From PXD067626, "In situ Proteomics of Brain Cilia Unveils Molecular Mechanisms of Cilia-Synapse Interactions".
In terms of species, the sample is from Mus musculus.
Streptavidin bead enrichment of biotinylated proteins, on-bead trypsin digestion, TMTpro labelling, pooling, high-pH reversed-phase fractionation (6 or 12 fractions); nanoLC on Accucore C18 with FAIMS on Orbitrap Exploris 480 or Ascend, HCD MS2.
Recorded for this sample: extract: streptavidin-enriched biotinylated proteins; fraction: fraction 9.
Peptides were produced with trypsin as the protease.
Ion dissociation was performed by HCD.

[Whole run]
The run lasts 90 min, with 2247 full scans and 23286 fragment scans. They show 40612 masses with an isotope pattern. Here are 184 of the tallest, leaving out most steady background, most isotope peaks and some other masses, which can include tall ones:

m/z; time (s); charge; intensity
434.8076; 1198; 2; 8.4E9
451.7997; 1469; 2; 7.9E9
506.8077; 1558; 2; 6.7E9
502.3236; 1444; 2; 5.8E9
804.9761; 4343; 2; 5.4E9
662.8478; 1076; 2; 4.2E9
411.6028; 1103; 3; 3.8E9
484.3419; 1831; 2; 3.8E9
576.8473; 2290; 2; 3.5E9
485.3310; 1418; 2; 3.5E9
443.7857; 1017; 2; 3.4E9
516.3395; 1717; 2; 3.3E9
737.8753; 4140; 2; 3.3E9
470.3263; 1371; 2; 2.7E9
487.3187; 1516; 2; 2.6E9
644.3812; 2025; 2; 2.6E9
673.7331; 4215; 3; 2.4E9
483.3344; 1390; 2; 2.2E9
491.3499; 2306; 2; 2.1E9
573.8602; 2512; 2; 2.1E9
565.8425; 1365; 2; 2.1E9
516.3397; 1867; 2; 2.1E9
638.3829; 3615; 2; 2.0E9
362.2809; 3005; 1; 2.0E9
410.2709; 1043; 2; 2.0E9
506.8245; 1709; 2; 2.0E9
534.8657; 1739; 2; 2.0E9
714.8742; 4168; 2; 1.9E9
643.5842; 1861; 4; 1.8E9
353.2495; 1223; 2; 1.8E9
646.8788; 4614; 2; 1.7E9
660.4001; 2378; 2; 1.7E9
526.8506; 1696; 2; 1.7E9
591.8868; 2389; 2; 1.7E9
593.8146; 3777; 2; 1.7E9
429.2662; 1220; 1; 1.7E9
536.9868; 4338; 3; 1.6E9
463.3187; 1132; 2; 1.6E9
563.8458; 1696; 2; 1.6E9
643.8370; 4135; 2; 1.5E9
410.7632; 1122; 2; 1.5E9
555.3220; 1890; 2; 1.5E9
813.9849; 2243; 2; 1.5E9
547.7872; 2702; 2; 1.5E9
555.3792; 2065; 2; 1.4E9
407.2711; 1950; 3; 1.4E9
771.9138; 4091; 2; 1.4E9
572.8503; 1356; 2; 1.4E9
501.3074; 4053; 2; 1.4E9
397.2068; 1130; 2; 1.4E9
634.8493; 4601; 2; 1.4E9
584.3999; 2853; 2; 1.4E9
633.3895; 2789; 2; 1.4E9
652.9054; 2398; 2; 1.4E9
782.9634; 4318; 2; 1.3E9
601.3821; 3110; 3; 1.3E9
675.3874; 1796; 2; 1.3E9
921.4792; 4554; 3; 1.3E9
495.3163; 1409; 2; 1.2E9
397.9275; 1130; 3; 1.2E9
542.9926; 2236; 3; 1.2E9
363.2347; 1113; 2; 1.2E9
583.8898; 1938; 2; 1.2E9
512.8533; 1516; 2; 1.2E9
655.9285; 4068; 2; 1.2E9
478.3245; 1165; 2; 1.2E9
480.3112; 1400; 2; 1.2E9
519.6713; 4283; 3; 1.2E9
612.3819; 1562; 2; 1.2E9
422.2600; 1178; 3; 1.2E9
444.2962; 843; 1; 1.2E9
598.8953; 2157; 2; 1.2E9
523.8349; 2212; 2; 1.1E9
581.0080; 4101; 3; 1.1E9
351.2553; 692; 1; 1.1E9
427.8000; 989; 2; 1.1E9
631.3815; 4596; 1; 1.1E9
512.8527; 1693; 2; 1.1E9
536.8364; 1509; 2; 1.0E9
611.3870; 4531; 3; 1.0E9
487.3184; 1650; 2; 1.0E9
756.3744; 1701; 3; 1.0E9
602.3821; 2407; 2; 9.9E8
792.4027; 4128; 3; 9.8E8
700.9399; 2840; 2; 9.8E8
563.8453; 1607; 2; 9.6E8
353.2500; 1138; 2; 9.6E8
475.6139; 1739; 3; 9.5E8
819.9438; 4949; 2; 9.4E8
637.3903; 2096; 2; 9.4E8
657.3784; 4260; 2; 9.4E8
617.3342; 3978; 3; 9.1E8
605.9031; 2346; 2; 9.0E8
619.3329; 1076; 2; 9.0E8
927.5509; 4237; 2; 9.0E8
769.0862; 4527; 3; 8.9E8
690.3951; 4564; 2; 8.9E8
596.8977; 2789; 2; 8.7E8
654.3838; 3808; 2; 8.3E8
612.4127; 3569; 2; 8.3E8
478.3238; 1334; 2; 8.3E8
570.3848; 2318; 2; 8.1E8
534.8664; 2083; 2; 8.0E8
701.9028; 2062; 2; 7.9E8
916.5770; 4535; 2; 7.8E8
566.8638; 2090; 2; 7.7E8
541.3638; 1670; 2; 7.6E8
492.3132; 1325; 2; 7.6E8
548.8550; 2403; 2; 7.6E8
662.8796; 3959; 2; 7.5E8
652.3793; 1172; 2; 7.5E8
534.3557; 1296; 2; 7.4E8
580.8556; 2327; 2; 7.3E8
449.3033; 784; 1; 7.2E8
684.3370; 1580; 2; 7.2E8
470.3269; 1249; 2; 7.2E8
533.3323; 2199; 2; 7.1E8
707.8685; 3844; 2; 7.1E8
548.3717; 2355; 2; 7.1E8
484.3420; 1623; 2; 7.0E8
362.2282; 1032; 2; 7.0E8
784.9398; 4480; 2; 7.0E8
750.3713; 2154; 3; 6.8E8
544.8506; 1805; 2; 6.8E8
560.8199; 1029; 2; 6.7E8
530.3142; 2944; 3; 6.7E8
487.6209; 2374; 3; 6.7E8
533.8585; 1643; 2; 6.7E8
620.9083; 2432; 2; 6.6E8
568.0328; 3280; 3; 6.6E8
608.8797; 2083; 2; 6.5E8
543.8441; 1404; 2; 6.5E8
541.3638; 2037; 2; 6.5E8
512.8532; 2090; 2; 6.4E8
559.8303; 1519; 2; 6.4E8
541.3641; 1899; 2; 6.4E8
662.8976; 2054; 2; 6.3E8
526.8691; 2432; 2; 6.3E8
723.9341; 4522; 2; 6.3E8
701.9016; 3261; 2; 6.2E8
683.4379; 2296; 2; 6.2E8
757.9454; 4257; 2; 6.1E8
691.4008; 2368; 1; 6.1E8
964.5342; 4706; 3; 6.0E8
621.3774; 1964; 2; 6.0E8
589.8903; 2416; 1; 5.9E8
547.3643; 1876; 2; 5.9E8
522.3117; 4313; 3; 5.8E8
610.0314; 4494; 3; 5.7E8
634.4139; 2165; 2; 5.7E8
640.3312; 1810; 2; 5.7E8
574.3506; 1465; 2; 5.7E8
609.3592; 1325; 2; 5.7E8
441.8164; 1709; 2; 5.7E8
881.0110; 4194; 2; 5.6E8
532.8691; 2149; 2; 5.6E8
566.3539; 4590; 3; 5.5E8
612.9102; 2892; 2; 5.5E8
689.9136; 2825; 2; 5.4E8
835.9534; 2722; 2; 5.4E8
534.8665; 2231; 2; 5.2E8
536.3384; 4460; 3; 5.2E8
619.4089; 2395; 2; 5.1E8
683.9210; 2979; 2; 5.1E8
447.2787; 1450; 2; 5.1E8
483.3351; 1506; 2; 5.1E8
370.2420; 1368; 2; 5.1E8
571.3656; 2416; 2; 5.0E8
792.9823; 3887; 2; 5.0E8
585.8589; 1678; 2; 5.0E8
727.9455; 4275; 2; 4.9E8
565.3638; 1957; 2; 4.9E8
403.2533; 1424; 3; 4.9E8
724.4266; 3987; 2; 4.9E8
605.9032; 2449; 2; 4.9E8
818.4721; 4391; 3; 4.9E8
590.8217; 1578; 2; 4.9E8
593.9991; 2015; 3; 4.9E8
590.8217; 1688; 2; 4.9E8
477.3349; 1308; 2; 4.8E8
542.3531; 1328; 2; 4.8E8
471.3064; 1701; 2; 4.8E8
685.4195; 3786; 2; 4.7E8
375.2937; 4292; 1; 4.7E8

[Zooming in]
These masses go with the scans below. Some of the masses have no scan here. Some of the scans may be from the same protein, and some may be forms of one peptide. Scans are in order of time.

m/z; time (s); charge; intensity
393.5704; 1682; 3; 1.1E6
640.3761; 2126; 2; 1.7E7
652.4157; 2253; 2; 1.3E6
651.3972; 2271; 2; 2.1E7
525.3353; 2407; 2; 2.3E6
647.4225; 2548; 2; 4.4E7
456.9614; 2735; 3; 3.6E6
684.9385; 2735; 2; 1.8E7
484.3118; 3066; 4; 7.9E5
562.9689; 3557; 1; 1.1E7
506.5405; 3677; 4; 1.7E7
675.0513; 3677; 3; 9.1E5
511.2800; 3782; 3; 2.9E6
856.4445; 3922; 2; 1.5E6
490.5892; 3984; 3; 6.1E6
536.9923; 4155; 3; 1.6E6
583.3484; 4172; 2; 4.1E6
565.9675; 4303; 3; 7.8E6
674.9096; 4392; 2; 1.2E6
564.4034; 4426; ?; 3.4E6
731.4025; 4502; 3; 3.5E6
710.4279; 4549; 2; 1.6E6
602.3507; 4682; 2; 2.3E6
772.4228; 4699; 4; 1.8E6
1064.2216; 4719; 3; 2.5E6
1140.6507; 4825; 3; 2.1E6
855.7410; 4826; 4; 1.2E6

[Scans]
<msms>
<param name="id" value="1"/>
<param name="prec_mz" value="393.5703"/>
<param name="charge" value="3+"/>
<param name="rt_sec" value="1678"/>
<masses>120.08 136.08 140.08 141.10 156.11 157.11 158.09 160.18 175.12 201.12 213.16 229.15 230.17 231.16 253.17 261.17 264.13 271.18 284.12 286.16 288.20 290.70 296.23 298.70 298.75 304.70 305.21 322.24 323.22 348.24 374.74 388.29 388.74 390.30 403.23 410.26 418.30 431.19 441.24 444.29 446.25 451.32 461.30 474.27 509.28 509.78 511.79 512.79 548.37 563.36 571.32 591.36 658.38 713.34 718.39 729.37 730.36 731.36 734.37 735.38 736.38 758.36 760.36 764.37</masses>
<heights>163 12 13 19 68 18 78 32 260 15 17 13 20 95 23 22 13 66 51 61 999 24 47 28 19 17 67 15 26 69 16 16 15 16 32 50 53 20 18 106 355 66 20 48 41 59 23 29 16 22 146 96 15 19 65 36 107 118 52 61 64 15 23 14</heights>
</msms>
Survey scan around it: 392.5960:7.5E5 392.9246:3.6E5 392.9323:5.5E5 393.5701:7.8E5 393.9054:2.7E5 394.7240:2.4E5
Labelled peaks: 175.12 y_1, 288.20 y_2, 403.23 y_3, 474.27 y_4, 571.32 y_5, 286.16 y_5++, 718.39 y_6, 231.16 b_1++, 304.70 b_2++, 388.74 b_4++, 446.25 b_5++, 157.11 y_1-H2O, 158.09 y_1-NH3, 271.18 y_2-NH3, 591.36 b_2-NH3, 284.12 internal-PAD, 431.19 internal-FPAD, 120.08 Imm-F, 305.21 intact tag
Candidate peptides:
  (tmtpro)-RFPADLR - 0.99

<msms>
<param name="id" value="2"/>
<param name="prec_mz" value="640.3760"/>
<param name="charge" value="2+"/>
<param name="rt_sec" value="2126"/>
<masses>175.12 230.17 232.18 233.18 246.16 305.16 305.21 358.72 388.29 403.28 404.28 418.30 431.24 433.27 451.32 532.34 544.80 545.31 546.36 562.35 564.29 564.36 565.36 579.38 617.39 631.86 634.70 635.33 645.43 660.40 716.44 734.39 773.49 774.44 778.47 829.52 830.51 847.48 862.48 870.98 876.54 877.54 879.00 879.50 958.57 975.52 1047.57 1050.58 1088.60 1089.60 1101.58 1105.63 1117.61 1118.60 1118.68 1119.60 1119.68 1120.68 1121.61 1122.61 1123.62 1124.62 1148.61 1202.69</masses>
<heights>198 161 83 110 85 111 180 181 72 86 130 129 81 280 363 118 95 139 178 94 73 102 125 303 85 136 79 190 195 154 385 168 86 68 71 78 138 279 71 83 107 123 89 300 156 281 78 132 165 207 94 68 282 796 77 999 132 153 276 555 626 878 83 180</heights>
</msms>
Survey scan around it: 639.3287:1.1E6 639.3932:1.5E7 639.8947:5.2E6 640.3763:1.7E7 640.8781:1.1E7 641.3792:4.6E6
Labelled peaks: 175.12 y_1, 564.29 y_5, 635.33 y_6, 734.39 y_7, 847.48 y_8, 433.27 b_1, 546.36 b_2, 645.43 b_3, 773.49 b_5, 830.51 b_6, 958.57 b_7, 1105.63 b_8, 305.16 y_2-NH3, 1088.60 b_8-NH3, 631.86 p-NH3++, 305.21 intact tag, 1089.60 b_8-NH3 isotope
Candidate peptides:
  (tmtpro)-QLVAGGQFR - 0.99

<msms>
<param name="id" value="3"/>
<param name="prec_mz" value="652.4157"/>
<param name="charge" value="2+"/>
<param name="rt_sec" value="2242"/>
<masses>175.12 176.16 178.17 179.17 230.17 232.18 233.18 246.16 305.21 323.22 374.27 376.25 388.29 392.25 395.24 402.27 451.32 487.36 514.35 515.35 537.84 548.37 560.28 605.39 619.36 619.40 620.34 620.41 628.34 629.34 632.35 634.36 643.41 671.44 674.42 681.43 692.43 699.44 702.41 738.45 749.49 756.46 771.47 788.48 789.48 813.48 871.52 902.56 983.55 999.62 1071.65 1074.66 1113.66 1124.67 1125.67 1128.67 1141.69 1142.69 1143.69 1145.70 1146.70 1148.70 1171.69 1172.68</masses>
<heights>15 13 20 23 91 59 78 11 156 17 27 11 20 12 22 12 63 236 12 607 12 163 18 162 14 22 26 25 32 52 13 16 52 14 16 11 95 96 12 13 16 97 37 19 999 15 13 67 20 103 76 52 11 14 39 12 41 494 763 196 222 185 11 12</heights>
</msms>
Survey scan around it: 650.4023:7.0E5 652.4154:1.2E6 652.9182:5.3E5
Labelled peaks: 451.32 y_1, 548.37 y_2, 605.39 y_3, 692.43 y_4, 789.48 y_5, 395.24 y_5++, 902.56 y_6, 402.27 b_1, 515.35 b_2, 699.44 b_4, 756.46 b_5, 674.42 y_4-H2O, 771.47 y_5-H2O, 681.43 b_4-H2O, 738.45 b_5-H2O, 374.27 a_1, 487.36 a_2, 671.44 a_4, 643.41 p-H2O++, 305.21 intact tag
Candidate peptides:
  (tmtpro)-PLPSGPK(tmtpro) - 0.99

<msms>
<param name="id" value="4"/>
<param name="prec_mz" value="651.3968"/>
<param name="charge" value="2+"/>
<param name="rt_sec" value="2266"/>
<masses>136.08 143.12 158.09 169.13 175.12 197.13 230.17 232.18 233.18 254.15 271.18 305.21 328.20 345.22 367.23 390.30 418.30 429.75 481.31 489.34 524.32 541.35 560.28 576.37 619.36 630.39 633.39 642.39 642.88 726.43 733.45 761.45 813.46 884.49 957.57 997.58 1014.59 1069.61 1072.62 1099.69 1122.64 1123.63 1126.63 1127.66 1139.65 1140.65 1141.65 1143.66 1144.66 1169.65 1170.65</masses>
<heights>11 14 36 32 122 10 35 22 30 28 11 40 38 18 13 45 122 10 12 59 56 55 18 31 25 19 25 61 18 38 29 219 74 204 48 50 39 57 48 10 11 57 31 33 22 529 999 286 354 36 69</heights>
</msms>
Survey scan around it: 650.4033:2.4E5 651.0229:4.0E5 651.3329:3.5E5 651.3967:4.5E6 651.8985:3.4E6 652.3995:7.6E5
Labelled peaks: 175.12 y_1, 345.22 y_3, 541.35 y_5, 271.18 y_5++, 726.43 y_7, 813.46 y_8, 884.49 y_9, 418.30 b_1, 489.34 b_2, 576.37 b_3, 633.39 b_4, 761.45 b_5, 957.57 b_7, 1014.59 b_8, 158.09 y_1-NH3, 328.20 y_3-NH3, 524.32 y_5-NH3, 390.30 a_1, 733.45 a_5, 642.39 p-H2O++, 642.88 p-NH3++, 254.15 internal-PVG, 367.23 internal-PVGL, 305.21 intact tag
Candidate peptides:
  (tmtpro)-LASGQPVGLR - 0.99

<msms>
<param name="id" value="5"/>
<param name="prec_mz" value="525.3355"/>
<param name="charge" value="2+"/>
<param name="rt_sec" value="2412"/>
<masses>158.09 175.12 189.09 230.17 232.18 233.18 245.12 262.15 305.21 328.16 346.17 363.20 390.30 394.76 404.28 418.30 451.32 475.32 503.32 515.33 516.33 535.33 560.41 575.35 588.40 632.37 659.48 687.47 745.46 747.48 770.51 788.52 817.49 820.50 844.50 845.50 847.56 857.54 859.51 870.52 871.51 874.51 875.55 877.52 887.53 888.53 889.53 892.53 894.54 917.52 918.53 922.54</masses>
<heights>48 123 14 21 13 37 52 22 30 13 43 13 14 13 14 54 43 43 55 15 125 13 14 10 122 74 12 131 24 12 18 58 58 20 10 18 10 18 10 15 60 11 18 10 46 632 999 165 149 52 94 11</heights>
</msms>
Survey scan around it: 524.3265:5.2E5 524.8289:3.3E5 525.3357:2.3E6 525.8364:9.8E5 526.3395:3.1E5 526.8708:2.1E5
Labelled peaks: 175.12 y_1, 262.15 y_2, 363.20 y_3, 575.35 y_5, 632.37 y_6, 418.30 b_1, 475.32 b_2, 588.40 b_3, 687.47 b_4, 788.52 b_5, 875.55 b_6, 158.09 y_1-NH3, 245.12 y_2-NH3, 346.17 y_3-NH3, 770.51 b_5-H2O, 857.54 b_6-H2O, 390.30 a_1, 560.41 a_3, 659.48 a_4, 847.56 a_6, 516.33 p-H2O++, 305.21 intact tag
Candidate peptides:
  (tmtpro)-LGLVTSR - 0.99

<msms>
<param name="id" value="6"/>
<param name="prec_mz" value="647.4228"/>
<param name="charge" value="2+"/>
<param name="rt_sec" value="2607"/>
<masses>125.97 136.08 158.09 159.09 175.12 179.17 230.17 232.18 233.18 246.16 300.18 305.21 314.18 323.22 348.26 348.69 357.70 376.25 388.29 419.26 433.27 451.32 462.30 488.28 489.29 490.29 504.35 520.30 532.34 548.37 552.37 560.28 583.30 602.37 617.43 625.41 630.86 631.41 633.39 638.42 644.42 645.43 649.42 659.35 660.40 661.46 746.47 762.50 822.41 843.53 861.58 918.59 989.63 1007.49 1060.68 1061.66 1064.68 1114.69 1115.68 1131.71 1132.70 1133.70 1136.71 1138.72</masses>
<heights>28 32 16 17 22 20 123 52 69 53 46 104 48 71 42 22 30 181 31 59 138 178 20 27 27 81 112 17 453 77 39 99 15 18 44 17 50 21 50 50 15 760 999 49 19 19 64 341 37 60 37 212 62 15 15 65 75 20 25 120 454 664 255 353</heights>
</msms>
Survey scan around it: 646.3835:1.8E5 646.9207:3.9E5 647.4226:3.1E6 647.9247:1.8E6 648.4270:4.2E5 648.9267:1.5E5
Labelled peaks: 451.32 y_1, 552.37 y_2, 649.42 y_3, 762.50 y_4, 918.59 y_6, 376.25 b_1, 433.27 b_2, 532.34 b_3, 645.43 b_4, 843.53 b_6, 631.41 y_3-H2O, 348.26 a_1, 504.35 a_3, 617.43 a_4, 638.42 p-H2O++, 305.21 intact tag
Candidate peptides:
  (tmtpro)-AGVLPTK(tmtpro) - 0.98

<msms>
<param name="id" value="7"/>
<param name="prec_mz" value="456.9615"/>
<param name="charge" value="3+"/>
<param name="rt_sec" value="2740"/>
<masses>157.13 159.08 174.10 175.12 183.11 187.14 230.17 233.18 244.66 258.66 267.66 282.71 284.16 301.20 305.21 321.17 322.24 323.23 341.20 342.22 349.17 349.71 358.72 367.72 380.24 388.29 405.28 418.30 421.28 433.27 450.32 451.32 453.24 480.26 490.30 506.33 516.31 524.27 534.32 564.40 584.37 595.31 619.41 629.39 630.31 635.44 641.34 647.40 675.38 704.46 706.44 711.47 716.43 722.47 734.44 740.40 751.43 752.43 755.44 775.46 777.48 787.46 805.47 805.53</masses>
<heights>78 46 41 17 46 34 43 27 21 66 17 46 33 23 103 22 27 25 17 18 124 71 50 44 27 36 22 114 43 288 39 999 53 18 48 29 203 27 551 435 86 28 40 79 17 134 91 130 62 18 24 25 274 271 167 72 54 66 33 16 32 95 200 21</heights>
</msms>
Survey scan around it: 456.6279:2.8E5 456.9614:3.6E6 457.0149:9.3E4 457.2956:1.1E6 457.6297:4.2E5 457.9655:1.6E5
Labelled peaks: 451.32 y_1, 564.40 y_2, 282.71 y_2++, 635.44 y_3, 722.47 y_4, 433.27 b_1, 534.32 b_2, 647.40 b_3, 734.44 b_4, 805.47 b_5, 704.46 y_4-H2O, 516.31 b_2-H2O, 629.39 b_3-H2O, 716.43 b_4-H2O, 787.46 b_5-H2O, 405.28 a_1, 506.33 a_2, 619.41 a_3, 706.44 a_4, 777.48 a_5, 159.08 internal-SA, 305.21 intact tag
Candidate peptides:
  (tmtpro)-QTLSALK(tmtpro) - 0.90

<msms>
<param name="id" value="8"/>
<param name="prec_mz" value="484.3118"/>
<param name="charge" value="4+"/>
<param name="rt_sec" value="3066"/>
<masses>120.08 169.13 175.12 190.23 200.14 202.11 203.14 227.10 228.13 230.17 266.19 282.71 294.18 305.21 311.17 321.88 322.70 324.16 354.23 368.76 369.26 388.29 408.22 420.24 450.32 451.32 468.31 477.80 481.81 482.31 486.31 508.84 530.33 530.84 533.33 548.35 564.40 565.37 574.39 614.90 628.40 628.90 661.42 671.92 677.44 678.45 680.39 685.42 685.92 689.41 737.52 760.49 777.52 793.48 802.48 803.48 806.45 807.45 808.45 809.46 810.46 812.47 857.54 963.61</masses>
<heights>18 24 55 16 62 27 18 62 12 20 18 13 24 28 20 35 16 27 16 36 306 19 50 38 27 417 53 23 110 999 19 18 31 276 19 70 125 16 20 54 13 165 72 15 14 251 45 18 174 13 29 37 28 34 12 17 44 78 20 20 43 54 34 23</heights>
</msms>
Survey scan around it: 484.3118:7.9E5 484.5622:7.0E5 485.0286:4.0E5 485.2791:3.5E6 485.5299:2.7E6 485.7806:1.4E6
Labelled peaks: 451.32 y_1, 564.40 y_2, 282.71 y_2++, 678.45 y_3, 777.52 y_4, 486.31 y_6++, 737.52 b_1, 369.26 b_1++, 963.61 b_3, 482.31 b_3++, 530.84 b_4++, 628.90 b_6++, 685.92 b_7++, 661.42 y_3-NH3, 760.49 y_4-NH3, 857.54 y_5-NH3, 477.80 y_6-NH3++, 200.14 internal-NL-CO, 227.10 internal-PE, 228.13 internal-NL, 294.18 internal-PPV, 311.17 internal-PVN, 324.16 internal-PEP, 408.22 internal-PPVN, 305.21 intact tag
Candidate peptides:
  (tmtpro)-K(tmtpro)PEPPVNLK(tmtpro) - 0.99

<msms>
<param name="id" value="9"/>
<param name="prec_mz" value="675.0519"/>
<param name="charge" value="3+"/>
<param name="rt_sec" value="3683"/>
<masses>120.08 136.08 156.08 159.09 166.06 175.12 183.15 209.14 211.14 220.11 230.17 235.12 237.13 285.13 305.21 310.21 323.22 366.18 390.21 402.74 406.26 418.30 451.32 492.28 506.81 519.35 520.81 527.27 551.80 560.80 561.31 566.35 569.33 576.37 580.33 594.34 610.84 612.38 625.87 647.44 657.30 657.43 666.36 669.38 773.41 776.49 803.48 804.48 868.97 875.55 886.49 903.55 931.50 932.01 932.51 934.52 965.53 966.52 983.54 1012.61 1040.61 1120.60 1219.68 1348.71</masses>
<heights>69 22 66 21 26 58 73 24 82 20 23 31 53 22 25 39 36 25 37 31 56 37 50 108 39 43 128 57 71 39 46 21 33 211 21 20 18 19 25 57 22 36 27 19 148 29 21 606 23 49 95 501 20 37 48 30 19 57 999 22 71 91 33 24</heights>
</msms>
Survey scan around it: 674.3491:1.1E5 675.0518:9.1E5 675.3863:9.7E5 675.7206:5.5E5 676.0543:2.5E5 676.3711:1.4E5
Labelled peaks: 175.12 y_1, 390.21 y_3, 527.27 y_4, 773.41 y_6, 886.49 y_7, 983.54 y_8, 492.28 y_8++, 1120.60 y_9, 560.80 y_9++, 1219.68 y_10, 1348.71 y_11, 406.26 b_1, 519.35 b_2, 576.37 b_3, 804.48 b_5, 903.55 b_6, 1040.61 b_7, 520.81 b_7++, 569.33 b_8++, 625.87 b_9++, 965.53 y_8-H2O, 966.52 y_8-NH3, 551.80 y_9-H2O++, 657.43 b_4-H2O, 776.49 a_5, 875.55 a_6, 1012.61 a_7, 669.38 p-NH3+++, 183.15 internal-PL-CO, 209.14 internal-VH-CO, 211.14 internal-PL, 235.12 internal-HP, 237.13 internal-VH, 285.13 internal-FH, 310.21 internal-PLV, 366.18 internal-EVH, 594.34 internal-PLVFH, 120.08 Imm-F, 305.21 intact tag, 561.31 y_9++ isotope
Candidate peptides:
  (tmtpro)-TLGVEVHPLVFHTNR - 0.99

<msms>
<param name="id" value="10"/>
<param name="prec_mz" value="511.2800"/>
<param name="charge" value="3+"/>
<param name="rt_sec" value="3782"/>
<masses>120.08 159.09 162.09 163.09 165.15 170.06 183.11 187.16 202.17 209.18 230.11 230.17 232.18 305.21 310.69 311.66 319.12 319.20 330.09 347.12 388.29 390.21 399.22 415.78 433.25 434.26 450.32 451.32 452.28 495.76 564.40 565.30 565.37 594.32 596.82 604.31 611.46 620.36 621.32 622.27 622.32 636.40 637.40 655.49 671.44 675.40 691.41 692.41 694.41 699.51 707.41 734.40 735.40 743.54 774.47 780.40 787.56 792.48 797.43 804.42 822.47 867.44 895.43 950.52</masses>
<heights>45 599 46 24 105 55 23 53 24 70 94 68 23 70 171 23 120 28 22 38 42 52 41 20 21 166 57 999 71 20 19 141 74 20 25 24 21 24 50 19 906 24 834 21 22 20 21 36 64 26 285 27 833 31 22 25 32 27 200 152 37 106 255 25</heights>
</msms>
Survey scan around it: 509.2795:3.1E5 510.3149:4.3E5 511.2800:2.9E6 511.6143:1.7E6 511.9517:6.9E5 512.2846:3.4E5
Labelled peaks: 451.32 y_1, 637.40 y_2, 319.20 y_2++, 797.43 y_3, 399.22 y_3++, 434.26 b_1, 565.30 b_2, 622.32 b_3, 735.40 b_4, 895.43 b_5, 310.69 y_2-NH3++, 780.40 y_3-NH3, 604.31 b_3-H2O, 594.32 a_3, 707.41 a_4, 867.44 a_5, 319.12 internal-C(cam)W-CO, 347.12 internal-C(cam)W, 159.09 Imm-W, 305.21 intact tag
Candidate peptides:
  (tmtpro)-EMGLC(cam)WK(tmtpro) - 0.80
  none of these - 0.20

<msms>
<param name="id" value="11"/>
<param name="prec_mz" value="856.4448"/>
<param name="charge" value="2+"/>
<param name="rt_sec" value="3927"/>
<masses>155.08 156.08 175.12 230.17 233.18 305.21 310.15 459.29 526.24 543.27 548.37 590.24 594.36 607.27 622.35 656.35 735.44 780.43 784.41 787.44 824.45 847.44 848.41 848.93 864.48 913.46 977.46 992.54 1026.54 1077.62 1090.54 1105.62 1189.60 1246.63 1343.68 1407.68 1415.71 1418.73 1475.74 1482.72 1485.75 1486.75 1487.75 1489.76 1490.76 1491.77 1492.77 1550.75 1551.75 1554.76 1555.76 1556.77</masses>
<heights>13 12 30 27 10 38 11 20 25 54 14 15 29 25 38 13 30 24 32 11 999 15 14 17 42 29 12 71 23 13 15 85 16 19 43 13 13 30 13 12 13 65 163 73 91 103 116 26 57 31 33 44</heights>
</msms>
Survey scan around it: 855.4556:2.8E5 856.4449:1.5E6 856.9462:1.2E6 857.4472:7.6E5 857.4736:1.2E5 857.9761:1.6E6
Labelled peaks: 175.12 y_1, 607.27 y_5, 848.41 y_7, 977.46 y_8, 1090.54 y_9, 459.29 b_2, 622.35 b_3, 735.44 b_4, 864.48 b_5, 992.54 b_6, 1105.62 b_7, 543.27 y_5-CH4SO, 590.24 y_5-NH3, 656.35 y_6-CH4SO, 784.41 y_7-CH4SO, 913.46 y_8-CH4SO, 1026.54 y_9-CH4SO, 1189.60 y_10-CH4SO, 1246.63 y_11-CH4SO, 594.36 a_3, 1077.62 a_7, 824.45 p-CH4SO++, 847.44 p-H2O++, 305.21 intact tag
Candidate peptides:
  (tmtpro)-PGYLEQLPGM(ox)MR - 0.50
  (tmtpro)-PGYLEQLPGMM(ox)R - 0.45
  (tmtpro)-PGYLEQLP(ox)GMMR - 0.05
Same sequence; the site is what is uncertain.

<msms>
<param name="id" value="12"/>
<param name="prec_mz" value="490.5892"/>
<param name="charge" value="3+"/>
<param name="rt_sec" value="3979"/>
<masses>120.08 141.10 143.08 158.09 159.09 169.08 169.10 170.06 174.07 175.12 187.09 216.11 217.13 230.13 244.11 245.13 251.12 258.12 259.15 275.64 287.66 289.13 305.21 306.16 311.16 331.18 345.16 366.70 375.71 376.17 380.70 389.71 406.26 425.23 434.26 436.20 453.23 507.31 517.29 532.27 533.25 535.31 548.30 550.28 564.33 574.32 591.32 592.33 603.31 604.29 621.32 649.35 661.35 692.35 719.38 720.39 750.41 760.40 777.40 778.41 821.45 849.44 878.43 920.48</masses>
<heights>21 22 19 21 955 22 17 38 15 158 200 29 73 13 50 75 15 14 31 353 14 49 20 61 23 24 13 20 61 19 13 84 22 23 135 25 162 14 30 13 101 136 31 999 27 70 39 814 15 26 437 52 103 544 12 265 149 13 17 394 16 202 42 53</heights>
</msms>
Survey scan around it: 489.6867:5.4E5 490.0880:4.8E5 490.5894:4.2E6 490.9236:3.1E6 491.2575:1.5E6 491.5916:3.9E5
Labelled peaks: 175.12 y_1, 306.16 y_2, 453.23 y_3, 550.28 y_4, 275.64 y_4++, 621.32 y_5, 311.16 y_5++, 692.35 y_6, 878.43 y_7, 434.26 b_1, 535.31 b_2, 592.33 b_3, 778.41 b_4, 849.44 b_5, 920.48 b_6, 158.09 y_1-NH3, 289.13 y_2-NH3, 436.20 y_3-NH3, 532.27 y_4-H2O, 533.25 y_4-NH3, 604.29 y_5-NH3, 517.29 b_2-H2O, 574.32 b_3-H2O, 760.40 b_4-H2O, 406.26 a_1, 507.31 a_2, 564.33 a_3, 750.41 a_4, 821.45 a_5, 141.10 internal-AP-CO, 143.08 internal-AA, 169.10 internal-AP, 216.11 internal-GW-CO, 217.13 internal-PF-CO, 230.13 internal-WA-CO, 244.11 internal-GW, 245.13 internal-PF, 258.12 internal-WA, 345.16 internal-TGW, 376.17 internal-PFM, 120.08 Imm-F, 159.09 Imm-W, 305.21 intact tag
Candidate peptides:
  (tmtpro)-ETGWAAPFMR - 0.99

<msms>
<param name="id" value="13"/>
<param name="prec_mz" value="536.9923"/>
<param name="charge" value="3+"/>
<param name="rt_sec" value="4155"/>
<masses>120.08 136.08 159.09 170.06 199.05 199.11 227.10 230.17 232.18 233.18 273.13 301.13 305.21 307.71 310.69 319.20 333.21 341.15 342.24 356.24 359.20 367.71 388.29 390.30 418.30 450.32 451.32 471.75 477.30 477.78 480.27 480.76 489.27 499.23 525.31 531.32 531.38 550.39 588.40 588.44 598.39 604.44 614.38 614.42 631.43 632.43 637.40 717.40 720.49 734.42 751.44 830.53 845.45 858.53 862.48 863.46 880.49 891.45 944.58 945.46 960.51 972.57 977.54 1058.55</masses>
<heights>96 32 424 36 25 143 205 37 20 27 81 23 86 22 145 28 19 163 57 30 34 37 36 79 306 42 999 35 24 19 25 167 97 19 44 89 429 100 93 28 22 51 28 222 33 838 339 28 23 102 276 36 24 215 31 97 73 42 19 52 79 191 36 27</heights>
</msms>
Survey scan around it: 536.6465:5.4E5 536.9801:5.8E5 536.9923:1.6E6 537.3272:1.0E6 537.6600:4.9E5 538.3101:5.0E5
Labelled peaks: 451.32 y_1, 637.40 y_2, 319.20 y_2++, 751.44 y_3, 880.49 y_4, 977.54 y_5, 489.27 y_5++, 418.30 b_1, 531.38 b_2, 632.43 b_3, 858.53 b_5, 972.57 b_6, 310.69 y_2-NH3++, 734.42 y_3-NH3, 367.71 y_3-NH3++, 862.48 y_4-H2O, 863.46 y_4-NH3, 960.51 y_5-NH3, 480.27 y_5-H2O++, 480.76 y_5-NH3++, 614.42 b_3-H2O, 390.30 a_1, 604.44 a_3, 830.53 a_5, 944.58 a_6, 531.32 p-NH3+++, 199.11 internal-TP, 227.10 internal-PE, 273.13 internal-NW-CO, 301.13 internal-NW, 341.15 internal-PEN, 159.09 Imm-W, 305.21 intact tag
Candidate peptides:
  (tmtpro)-ILTPENWK(tmtpro) - 0.99

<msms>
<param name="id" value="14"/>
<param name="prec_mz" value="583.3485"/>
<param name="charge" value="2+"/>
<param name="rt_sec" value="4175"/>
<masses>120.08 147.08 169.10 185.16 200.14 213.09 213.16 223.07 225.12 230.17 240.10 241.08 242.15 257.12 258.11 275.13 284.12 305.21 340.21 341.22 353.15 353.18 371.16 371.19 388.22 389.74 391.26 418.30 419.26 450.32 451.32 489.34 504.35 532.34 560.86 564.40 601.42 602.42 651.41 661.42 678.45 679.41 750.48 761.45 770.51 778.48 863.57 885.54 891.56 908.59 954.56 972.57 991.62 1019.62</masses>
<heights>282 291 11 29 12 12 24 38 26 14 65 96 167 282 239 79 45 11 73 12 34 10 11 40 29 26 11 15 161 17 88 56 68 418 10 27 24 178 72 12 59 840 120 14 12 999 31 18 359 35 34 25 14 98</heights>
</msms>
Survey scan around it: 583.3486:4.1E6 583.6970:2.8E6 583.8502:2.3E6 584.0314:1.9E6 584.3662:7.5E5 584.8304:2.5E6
Labelled peaks: 147.08 y_1, 275.13 y_2, 388.22 y_3, 419.26 b_1, 532.34 b_2, 679.41 b_3, 778.48 b_4, 891.56 b_5, 1019.62 b_6, 257.12 y_2-H2O, 258.11 y_2-NH3, 371.19 y_3-NH3, 761.45 b_4-NH3, 391.26 a_1, 504.35 a_2, 651.41 a_3, 750.48 a_4, 863.57 a_5, 991.62 a_6, 185.16 internal-VL-CO, 213.16 internal-VL, 242.15 internal-LQ, 341.22 internal-VLQ, 120.08 Imm-F, 305.21 intact tag
Candidate peptides:
  (tmtpro)-NIFVLQQ - 0.99

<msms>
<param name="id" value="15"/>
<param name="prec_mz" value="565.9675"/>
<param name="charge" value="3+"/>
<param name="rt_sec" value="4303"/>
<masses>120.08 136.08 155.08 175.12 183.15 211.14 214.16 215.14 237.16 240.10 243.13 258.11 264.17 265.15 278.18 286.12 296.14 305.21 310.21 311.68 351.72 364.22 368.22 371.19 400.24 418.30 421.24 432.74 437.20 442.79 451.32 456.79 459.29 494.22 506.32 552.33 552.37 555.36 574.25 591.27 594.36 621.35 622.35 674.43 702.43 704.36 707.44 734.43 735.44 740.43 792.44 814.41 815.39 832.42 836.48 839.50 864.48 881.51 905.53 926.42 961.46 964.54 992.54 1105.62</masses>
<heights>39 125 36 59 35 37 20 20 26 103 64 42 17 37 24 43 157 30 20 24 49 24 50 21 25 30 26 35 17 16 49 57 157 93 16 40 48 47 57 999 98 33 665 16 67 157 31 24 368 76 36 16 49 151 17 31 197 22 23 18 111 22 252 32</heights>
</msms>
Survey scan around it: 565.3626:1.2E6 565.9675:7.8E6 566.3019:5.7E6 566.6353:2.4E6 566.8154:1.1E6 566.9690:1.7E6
Labelled peaks: 175.12 y_1, 437.20 y_3, 494.22 y_4, 591.27 y_5, 296.14 y_5++, 704.36 y_6, 832.42 y_7, 961.46 y_8, 459.29 b_2, 622.35 b_3, 735.44 b_4, 864.48 b_5, 992.54 b_6, 1105.62 b_7, 574.25 y_5-NH3, 815.39 y_7-NH3, 594.36 a_3, 707.44 a_4, 836.48 a_5, 964.54 a_6, 155.08 internal-PG, 183.15 internal-LP-CO, 211.14 internal-LP, 215.14 internal-LE-CO, 240.10 internal-EQ-H2O, 243.13 internal-LE, 258.11 internal-EQ, 286.12 internal-PGM, 371.19 internal-LEQ, 136.08 Imm-Y, 305.21 intact tag
Candidate peptides:
  (tmtpro)-PGYLEQLPGMMR - 0.99

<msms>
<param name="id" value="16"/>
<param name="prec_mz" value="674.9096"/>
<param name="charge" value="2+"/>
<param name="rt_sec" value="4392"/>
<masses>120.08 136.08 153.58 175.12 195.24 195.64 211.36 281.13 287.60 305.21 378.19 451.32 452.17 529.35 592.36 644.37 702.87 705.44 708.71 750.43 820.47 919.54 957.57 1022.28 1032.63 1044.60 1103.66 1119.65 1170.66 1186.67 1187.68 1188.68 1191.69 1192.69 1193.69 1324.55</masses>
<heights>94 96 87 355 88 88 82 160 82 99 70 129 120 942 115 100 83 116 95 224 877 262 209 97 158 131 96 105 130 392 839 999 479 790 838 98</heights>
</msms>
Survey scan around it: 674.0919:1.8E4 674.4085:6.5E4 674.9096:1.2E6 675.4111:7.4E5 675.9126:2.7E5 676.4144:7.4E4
Labelled peaks: 175.12 y_1, 529.35 y_5, 644.37 y_6, 957.57 y_9, 592.36 b_3, 705.44 b_4, 820.47 b_5, 919.54 b_6, 1032.63 b_7, 1103.66 b_8, 305.21 intact tag
Candidate peptides:
  (tmtpro)-SSLLDVLAAR - 0.99

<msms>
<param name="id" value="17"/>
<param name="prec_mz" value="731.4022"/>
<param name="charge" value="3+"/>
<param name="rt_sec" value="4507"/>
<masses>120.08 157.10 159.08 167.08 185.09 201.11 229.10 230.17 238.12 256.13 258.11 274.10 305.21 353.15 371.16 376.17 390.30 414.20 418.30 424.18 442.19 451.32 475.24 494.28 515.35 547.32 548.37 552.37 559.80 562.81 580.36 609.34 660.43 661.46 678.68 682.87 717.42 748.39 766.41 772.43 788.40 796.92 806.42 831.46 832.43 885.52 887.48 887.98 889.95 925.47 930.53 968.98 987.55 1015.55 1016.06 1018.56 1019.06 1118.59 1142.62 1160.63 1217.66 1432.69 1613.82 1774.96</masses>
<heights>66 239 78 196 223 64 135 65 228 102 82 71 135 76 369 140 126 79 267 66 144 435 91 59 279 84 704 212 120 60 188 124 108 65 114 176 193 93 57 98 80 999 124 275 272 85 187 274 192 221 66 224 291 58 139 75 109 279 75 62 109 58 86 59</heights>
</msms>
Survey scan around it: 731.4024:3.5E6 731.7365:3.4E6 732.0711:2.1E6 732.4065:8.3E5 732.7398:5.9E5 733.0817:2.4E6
Labelled peaks: 451.32 y_1, 580.36 y_2, 717.42 y_3, 831.46 y_4, 418.30 b_1, 515.35 b_2, 390.30 a_1, 305.21 intact tag
Candidate peptides:
  (tmtpro)-LPTT(ph)MK(tmtpro)NHEK(tmtpro) picked at isotope +1 - 0.35
  (tmtpro)-LPTT(ph)MK(tmtpro)N(deam)HEK(tmtpro) - 0.25
  (tmtpro)-LPT(ph)TMK(tmtpro)NHEK(tmtpro) picked at isotope +1 - 0.20
  none of these - 0.20

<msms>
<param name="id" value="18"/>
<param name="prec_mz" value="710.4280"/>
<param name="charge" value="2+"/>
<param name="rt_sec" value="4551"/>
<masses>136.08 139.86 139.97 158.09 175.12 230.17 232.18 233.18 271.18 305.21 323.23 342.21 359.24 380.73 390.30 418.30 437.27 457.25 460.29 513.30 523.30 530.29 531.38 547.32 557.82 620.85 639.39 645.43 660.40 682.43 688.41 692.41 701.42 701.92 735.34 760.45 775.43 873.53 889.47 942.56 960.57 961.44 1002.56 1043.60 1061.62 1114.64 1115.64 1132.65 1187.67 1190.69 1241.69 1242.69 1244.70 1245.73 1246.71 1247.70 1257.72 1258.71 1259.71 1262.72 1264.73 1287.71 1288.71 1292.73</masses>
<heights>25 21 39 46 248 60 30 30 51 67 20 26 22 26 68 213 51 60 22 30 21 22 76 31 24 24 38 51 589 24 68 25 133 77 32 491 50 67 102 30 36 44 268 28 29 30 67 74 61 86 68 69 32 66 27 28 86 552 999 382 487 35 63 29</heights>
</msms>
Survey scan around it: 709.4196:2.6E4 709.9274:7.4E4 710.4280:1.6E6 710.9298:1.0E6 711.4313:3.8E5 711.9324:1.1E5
Labelled peaks: 175.12 y_1, 359.24 y_3, 460.29 y_4, 547.32 y_5, 660.40 y_6, 775.43 y_7, 889.47 y_8, 1002.56 y_9, 418.30 b_1, 531.38 b_2, 645.43 b_3, 760.45 b_4, 873.53 b_5, 960.57 b_6, 1061.62 b_7, 1132.65 b_8, 1245.73 b_9, 158.09 y_1-NH3, 271.18 y_2-NH3, 342.21 y_3-NH3, 530.29 y_5-NH3, 942.56 b_6-H2O, 1043.60 b_7-H2O, 1114.64 b_8-H2O, 390.30 a_1, 701.42 p-H2O++, 701.92 p-NH3++, 305.21 intact tag
Candidate peptides:
  (tmtpro)-LLNDISTALR - 0.99

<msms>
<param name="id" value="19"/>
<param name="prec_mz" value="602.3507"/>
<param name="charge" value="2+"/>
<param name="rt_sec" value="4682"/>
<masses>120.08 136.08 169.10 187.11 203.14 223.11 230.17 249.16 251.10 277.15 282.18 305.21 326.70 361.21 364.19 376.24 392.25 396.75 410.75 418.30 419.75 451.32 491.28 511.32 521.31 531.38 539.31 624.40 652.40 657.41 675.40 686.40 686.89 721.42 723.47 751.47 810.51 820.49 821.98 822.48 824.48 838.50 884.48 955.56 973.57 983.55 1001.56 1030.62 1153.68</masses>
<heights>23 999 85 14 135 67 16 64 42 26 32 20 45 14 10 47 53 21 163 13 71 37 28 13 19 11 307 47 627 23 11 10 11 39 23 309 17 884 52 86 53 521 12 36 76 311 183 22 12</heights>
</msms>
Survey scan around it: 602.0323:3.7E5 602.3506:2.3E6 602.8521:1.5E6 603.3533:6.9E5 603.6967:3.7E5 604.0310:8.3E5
Labelled peaks: 203.14 y_2, 392.25 b_1, 539.31 b_2, 652.40 b_3, 751.47 b_4, 838.50 b_5, 1001.56 b_6, 521.31 b_2-H2O, 820.49 b_5-H2O, 983.55 b_6-H2O, 511.32 a_2, 624.40 a_3, 723.47 a_4, 810.51 a_5, 973.57 a_6, 169.10 internal-VS-H2O, 187.11 internal-VS, 223.11 internal-SY-CO, 249.16 internal-YI-CO, 251.10 internal-SY, 277.15 internal-YI, 364.19 internal-SYI, 120.08 Imm-F, 136.08 Imm-Y, 305.21 intact tag
Candidate peptides:
  (tmtpro)-SFLVSYIA - 0.99

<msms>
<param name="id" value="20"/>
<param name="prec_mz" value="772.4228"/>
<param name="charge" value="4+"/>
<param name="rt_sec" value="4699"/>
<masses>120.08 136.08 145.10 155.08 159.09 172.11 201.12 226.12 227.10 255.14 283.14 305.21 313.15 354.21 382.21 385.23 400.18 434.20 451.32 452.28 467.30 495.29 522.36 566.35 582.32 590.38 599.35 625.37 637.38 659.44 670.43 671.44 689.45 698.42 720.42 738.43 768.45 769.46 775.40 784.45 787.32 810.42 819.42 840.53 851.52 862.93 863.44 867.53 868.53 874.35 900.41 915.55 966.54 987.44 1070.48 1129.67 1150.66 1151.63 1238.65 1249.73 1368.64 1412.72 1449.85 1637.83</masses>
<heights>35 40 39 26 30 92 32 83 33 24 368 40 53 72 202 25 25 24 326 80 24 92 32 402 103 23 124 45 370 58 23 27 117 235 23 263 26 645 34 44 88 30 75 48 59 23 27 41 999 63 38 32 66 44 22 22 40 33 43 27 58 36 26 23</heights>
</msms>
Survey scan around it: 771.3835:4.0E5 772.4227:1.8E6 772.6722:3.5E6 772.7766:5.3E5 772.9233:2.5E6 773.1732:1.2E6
Labelled peaks: 451.32 y_1, 566.35 y_2, 637.38 y_3, 738.43 y_4, 851.52 y_5, 966.54 y_6, 1151.63 y_9, 1238.65 y_10, 1412.72 y_12, 1637.83 y_14, 819.42 y_14++, 862.93 y_15++, 452.28 b_1, 599.35 b_2, 698.42 b_3, 769.46 b_4, 868.53 b_5, 1150.66 b_8, 1249.73 b_9, 1449.85 b_11, 720.42 y_4-H2O, 810.42 y_14-H2O++, 670.43 a_3, 840.53 a_5, 155.08 internal-PG, 201.12 internal-IS, 226.12 internal-PQ, 283.14 internal-PGQ, 313.15 internal-SPQ, 382.21 internal-VPGQ, 400.18 internal-SPQS, 495.29 internal-PGQVI, 582.32 internal-PGQVIS, 120.08 Imm-F, 305.21 intact tag, 863.44 y_15++ isotope
Candidate peptides:
  (tmtpro)-FFVAVPGQVISPQSSSGGADLTADK(tmtpro) - 0.99

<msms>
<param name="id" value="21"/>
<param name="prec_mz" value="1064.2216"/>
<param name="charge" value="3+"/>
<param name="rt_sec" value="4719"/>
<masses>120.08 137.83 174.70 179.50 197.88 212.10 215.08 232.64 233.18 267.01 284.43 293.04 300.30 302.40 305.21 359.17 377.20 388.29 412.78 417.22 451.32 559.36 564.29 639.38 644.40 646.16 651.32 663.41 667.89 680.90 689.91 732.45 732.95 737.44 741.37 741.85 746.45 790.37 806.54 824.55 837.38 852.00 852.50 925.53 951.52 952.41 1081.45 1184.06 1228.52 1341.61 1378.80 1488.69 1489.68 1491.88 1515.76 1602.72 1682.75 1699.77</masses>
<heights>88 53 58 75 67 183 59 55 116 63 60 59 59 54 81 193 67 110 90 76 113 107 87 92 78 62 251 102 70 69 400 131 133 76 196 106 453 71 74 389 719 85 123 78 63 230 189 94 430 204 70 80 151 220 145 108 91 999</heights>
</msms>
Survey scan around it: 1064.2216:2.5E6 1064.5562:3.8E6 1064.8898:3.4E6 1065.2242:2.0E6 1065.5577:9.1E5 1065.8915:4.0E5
Labelled peaks: 417.22 y_4, 564.29 y_5, 651.32 y_6, 837.38 y_8, 952.41 y_9, 1081.45 y_10, 1228.52 y_11, 1341.61 y_12, 1488.69 y_13, 1602.72 y_14, 1699.77 y_15, 1184.06 y_21++, 824.55 b_2, 412.78 b_2++, 559.36 b_5++, 639.38 b_6++, 1378.80 b_7, 689.91 b_7++, 1491.88 b_8, 746.45 b_8++, 852.00 b_10++, 925.53 b_11++, 1682.75 y_15-NH3, 806.54 b_2-H2O, 680.90 b_7-H2O++, 737.44 b_8-H2O++, 212.10 internal-PN, 359.17 internal-PNF, 120.08 Imm-F, 305.21 intact tag, 852.50 b_10++ isotope
Candidate peptides:
  (tmtpro)-SK(tmtpro)PPVC(cam)TLPNFLFEDGESFGQGR - 0.99

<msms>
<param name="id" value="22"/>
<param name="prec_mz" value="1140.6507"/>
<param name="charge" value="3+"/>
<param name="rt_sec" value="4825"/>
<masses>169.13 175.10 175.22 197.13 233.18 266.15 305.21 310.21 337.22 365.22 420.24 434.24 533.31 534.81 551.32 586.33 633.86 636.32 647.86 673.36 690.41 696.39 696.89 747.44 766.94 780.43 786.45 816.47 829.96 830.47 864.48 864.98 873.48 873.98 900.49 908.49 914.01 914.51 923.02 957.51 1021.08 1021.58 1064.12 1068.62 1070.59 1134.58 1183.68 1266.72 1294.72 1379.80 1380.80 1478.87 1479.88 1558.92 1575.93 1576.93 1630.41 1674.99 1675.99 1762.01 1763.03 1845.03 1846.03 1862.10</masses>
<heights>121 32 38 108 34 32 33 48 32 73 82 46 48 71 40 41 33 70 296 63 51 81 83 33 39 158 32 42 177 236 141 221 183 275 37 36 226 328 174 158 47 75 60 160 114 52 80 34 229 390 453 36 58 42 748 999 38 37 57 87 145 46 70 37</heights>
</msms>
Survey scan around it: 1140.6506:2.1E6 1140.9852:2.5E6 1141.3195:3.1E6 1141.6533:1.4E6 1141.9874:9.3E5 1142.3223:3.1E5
Labelled peaks: 586.33 y_6, 673.36 y_7, 786.45 y_8, 900.49 y_9, 957.51 y_10, 1070.59 y_11, 1183.68 y_12, 1379.80 y_14, 690.41 y_14++, 1478.87 y_15, 1575.93 y_16, 1674.99 y_17, 1762.01 y_18, 420.24 b_1, 636.32 b_3, 1068.62 b_4, 534.81 b_4++, 1294.72 b_6, 647.86 b_6++, 696.39 b_7++, 780.43 b_9++, 829.96 b_10++, 873.48 b_11++, 1845.03 b_12, 923.02 b_12++, 1021.08 b_14++, 864.48 b_11-H2O++, 914.01 b_12-H2O++, 1266.72 a_6, 169.13 internal-VP-CO, 197.13 internal-VP, 266.15 internal-PPA, 310.21 internal-PVL, 365.22 internal-PPAV, 551.32 internal-PPAVSV, 305.21 intact tag, 696.89 b_7++ isotope, 830.47 b_10++ isotope, 864.98 b_11-H2O++ isotope, 873.98 b_11++ isotope, 914.51 b_12-H2O++ isotope, 1021.58 b_14++ isotope, 1380.80 y_14 isotope, 1479.88 y_15 isotope, 1576.93 y_16 isotope, 1675.99 y_17 isotope, 1763.03 y_18 isotope, 1846.03 b_12 isotope
Candidate peptides:
  (tmtpro)-DSEK(tmtpro)PEPPAVSVPVPVLLGNLSGPGLSR - 0.99

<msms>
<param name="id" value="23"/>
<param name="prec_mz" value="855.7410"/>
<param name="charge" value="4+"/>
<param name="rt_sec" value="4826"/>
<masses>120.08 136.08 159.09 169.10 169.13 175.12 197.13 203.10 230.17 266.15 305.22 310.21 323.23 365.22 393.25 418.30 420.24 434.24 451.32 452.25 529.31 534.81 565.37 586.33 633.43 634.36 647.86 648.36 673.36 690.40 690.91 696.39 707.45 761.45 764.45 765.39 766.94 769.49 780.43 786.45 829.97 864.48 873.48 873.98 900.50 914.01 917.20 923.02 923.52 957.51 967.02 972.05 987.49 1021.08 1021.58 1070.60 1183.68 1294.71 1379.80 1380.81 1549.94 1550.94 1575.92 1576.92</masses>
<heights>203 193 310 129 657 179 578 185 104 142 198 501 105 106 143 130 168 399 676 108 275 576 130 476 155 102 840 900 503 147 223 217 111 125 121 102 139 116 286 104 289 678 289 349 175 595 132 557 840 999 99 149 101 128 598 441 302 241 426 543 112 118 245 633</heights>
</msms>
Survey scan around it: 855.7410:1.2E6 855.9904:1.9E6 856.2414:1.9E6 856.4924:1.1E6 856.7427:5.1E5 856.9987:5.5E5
Same neutral mass as scan 22, at another charge and at about the same time. The peaks in common include scan 22's y_8, y_9, y_10, y_11, y_12, y_14, y_14++ and y_16.
Labelled peaks: 175.12 y_1, 529.31 y_5, 586.33 y_6, 673.36 y_7, 786.45 y_8, 900.50 y_9, 957.51 y_10, 1070.60 y_11, 1183.68 y_12, 1379.80 y_14, 690.40 y_14++, 1575.92 y_16, 420.24 b_1, 534.81 b_4++, 1294.71 b_6, 647.86 b_6++, 696.39 b_7++, 780.43 b_9++, 829.97 b_10++, 873.48 b_11++, 923.02 b_12++, 1021.08 b_14++, 864.48 b_11-H2O++, 914.01 b_12-H2O++, 169.10 internal-PA, 169.13 internal-VP-CO, 197.13 internal-VP, 266.15 internal-PPA, 310.21 internal-PVL, 365.22 internal-PPAV, 393.25 internal-VPVP, 452.25 internal-PPAVS, 305.22 intact tag, 648.36 b_6++ isotope, 690.91 y_14++ isotope, 873.98 b_11++ isotope, 923.52 b_12++ isotope, 1380.81 y_14 isotope
Candidate peptides:
  (tmtpro)-DSEK(tmtpro)PEPPAVSVPVPVLLGNLSGPGLSR - 0.99

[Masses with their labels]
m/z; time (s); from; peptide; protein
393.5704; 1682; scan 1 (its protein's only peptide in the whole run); (tmtpro)-RFPADLR; Myo18a (rests on one peptide)
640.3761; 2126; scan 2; (tmtpro)-QLVAGGQFR; Syp
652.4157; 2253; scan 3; (tmtpro)-PLPSGPK(tmtpro); Tbck
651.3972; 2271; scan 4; (tmtpro)-LASGQPVGLR; Qars1
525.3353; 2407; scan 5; (tmtpro)-LGLVTSR; Mon2
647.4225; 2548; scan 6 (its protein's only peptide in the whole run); (tmtpro)-AGVLPTK(tmtpro); Ptgr3 (rests on one peptide)
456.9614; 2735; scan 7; (tmtpro)-QTLSALK(tmtpro); Cmas
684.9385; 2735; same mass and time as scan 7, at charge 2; (tmtpro)-QTLSALK(tmtpro); Cmas
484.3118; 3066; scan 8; (tmtpro)-K(tmtpro)PEPPVNLK(tmtpro); Spag9
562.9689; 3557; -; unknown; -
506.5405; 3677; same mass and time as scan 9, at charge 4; (tmtpro)-TLGVEVHPLVFHTNR; Ran
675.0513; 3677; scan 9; (tmtpro)-TLGVEVHPLVFHTNR; Ran
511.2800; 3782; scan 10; (tmtpro)-EMGLC(cam)WK(tmtpro) (uncertain); Cmas, if the peptide is right
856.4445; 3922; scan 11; (tmtpro)-PGYLEQLPGM(ox)MR (site uncertain); Gstm7
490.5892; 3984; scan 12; (tmtpro)-ETGWAAPFMR; Syp
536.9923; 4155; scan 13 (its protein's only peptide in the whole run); (tmtpro)-ILTPENWK(tmtpro); Tk2 (rests on one peptide)
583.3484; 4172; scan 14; (tmtpro)-NIFVLQQ; Exoc4
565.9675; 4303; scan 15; (tmtpro)-PGYLEQLPGMMR; Gstm7
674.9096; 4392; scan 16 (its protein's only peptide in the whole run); (tmtpro)-SSLLDVLAAR; Abcg2 (rests on one peptide)
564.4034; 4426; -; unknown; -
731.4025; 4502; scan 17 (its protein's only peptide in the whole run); (tmtpro)-LPTT(ph)MK(tmtpro)NHEK(tmtpro) picked at isotope +1 (only a guess); Abcg2, if the peptide is right (rests on one peptide)
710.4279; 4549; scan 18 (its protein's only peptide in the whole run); (tmtpro)-LLNDISTALR; Syngap1 (rests on one peptide)
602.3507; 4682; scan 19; (tmtpro)-SFLVSYIA; Qars1
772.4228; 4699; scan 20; (tmtpro)-FFVAVPGQVISPQSSSGGADLTADK(tmtpro); Spag9
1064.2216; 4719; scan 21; (tmtpro)-SK(tmtpro)PPVC(cam)TLPNFLFEDGESFGQGR; Tbck
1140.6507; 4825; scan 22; (tmtpro)-DSEK(tmtpro)PEPPAVSVPVPVLLGNLSGPGLSR; Mon2
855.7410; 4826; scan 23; (tmtpro)-DSEK(tmtpro)PEPPAVSVPVPVLLGNLSGPGLSR; Mon2

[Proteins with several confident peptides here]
- Scans 2 and 12: 2 peptides of Synaptophysin (Syp, Q62277). These scans cover residues 12-20 and 226-235 of its 314 residues.
- Scans 3 and 21: 2 peptides of TBC domain-containing protein kinase-like protein (Tbck, Q8BM85). These scans cover residues 178-184 and 348-370 of its 893 residues.
- Scans 4 and 19: 2 peptides of Glutamine--tRNA ligase (Qars1, Q8BML9). These scans cover residues 70-77 and 630-639 of its 775 residues.
- Scans 5, 22 and 23: 2 peptides of Protein MON2 homolog (Mon2, Q80TL7). These scans cover residues 592-598 and 1179-1206 of its 1715 residues.
- Scans 8 and 20: 2 peptides of C-Jun-amino-terminal kinase-interacting protein 4 (Spag9, Q58A65). These scans cover residues 569-577 and 1228-1252 of its 1321 residues.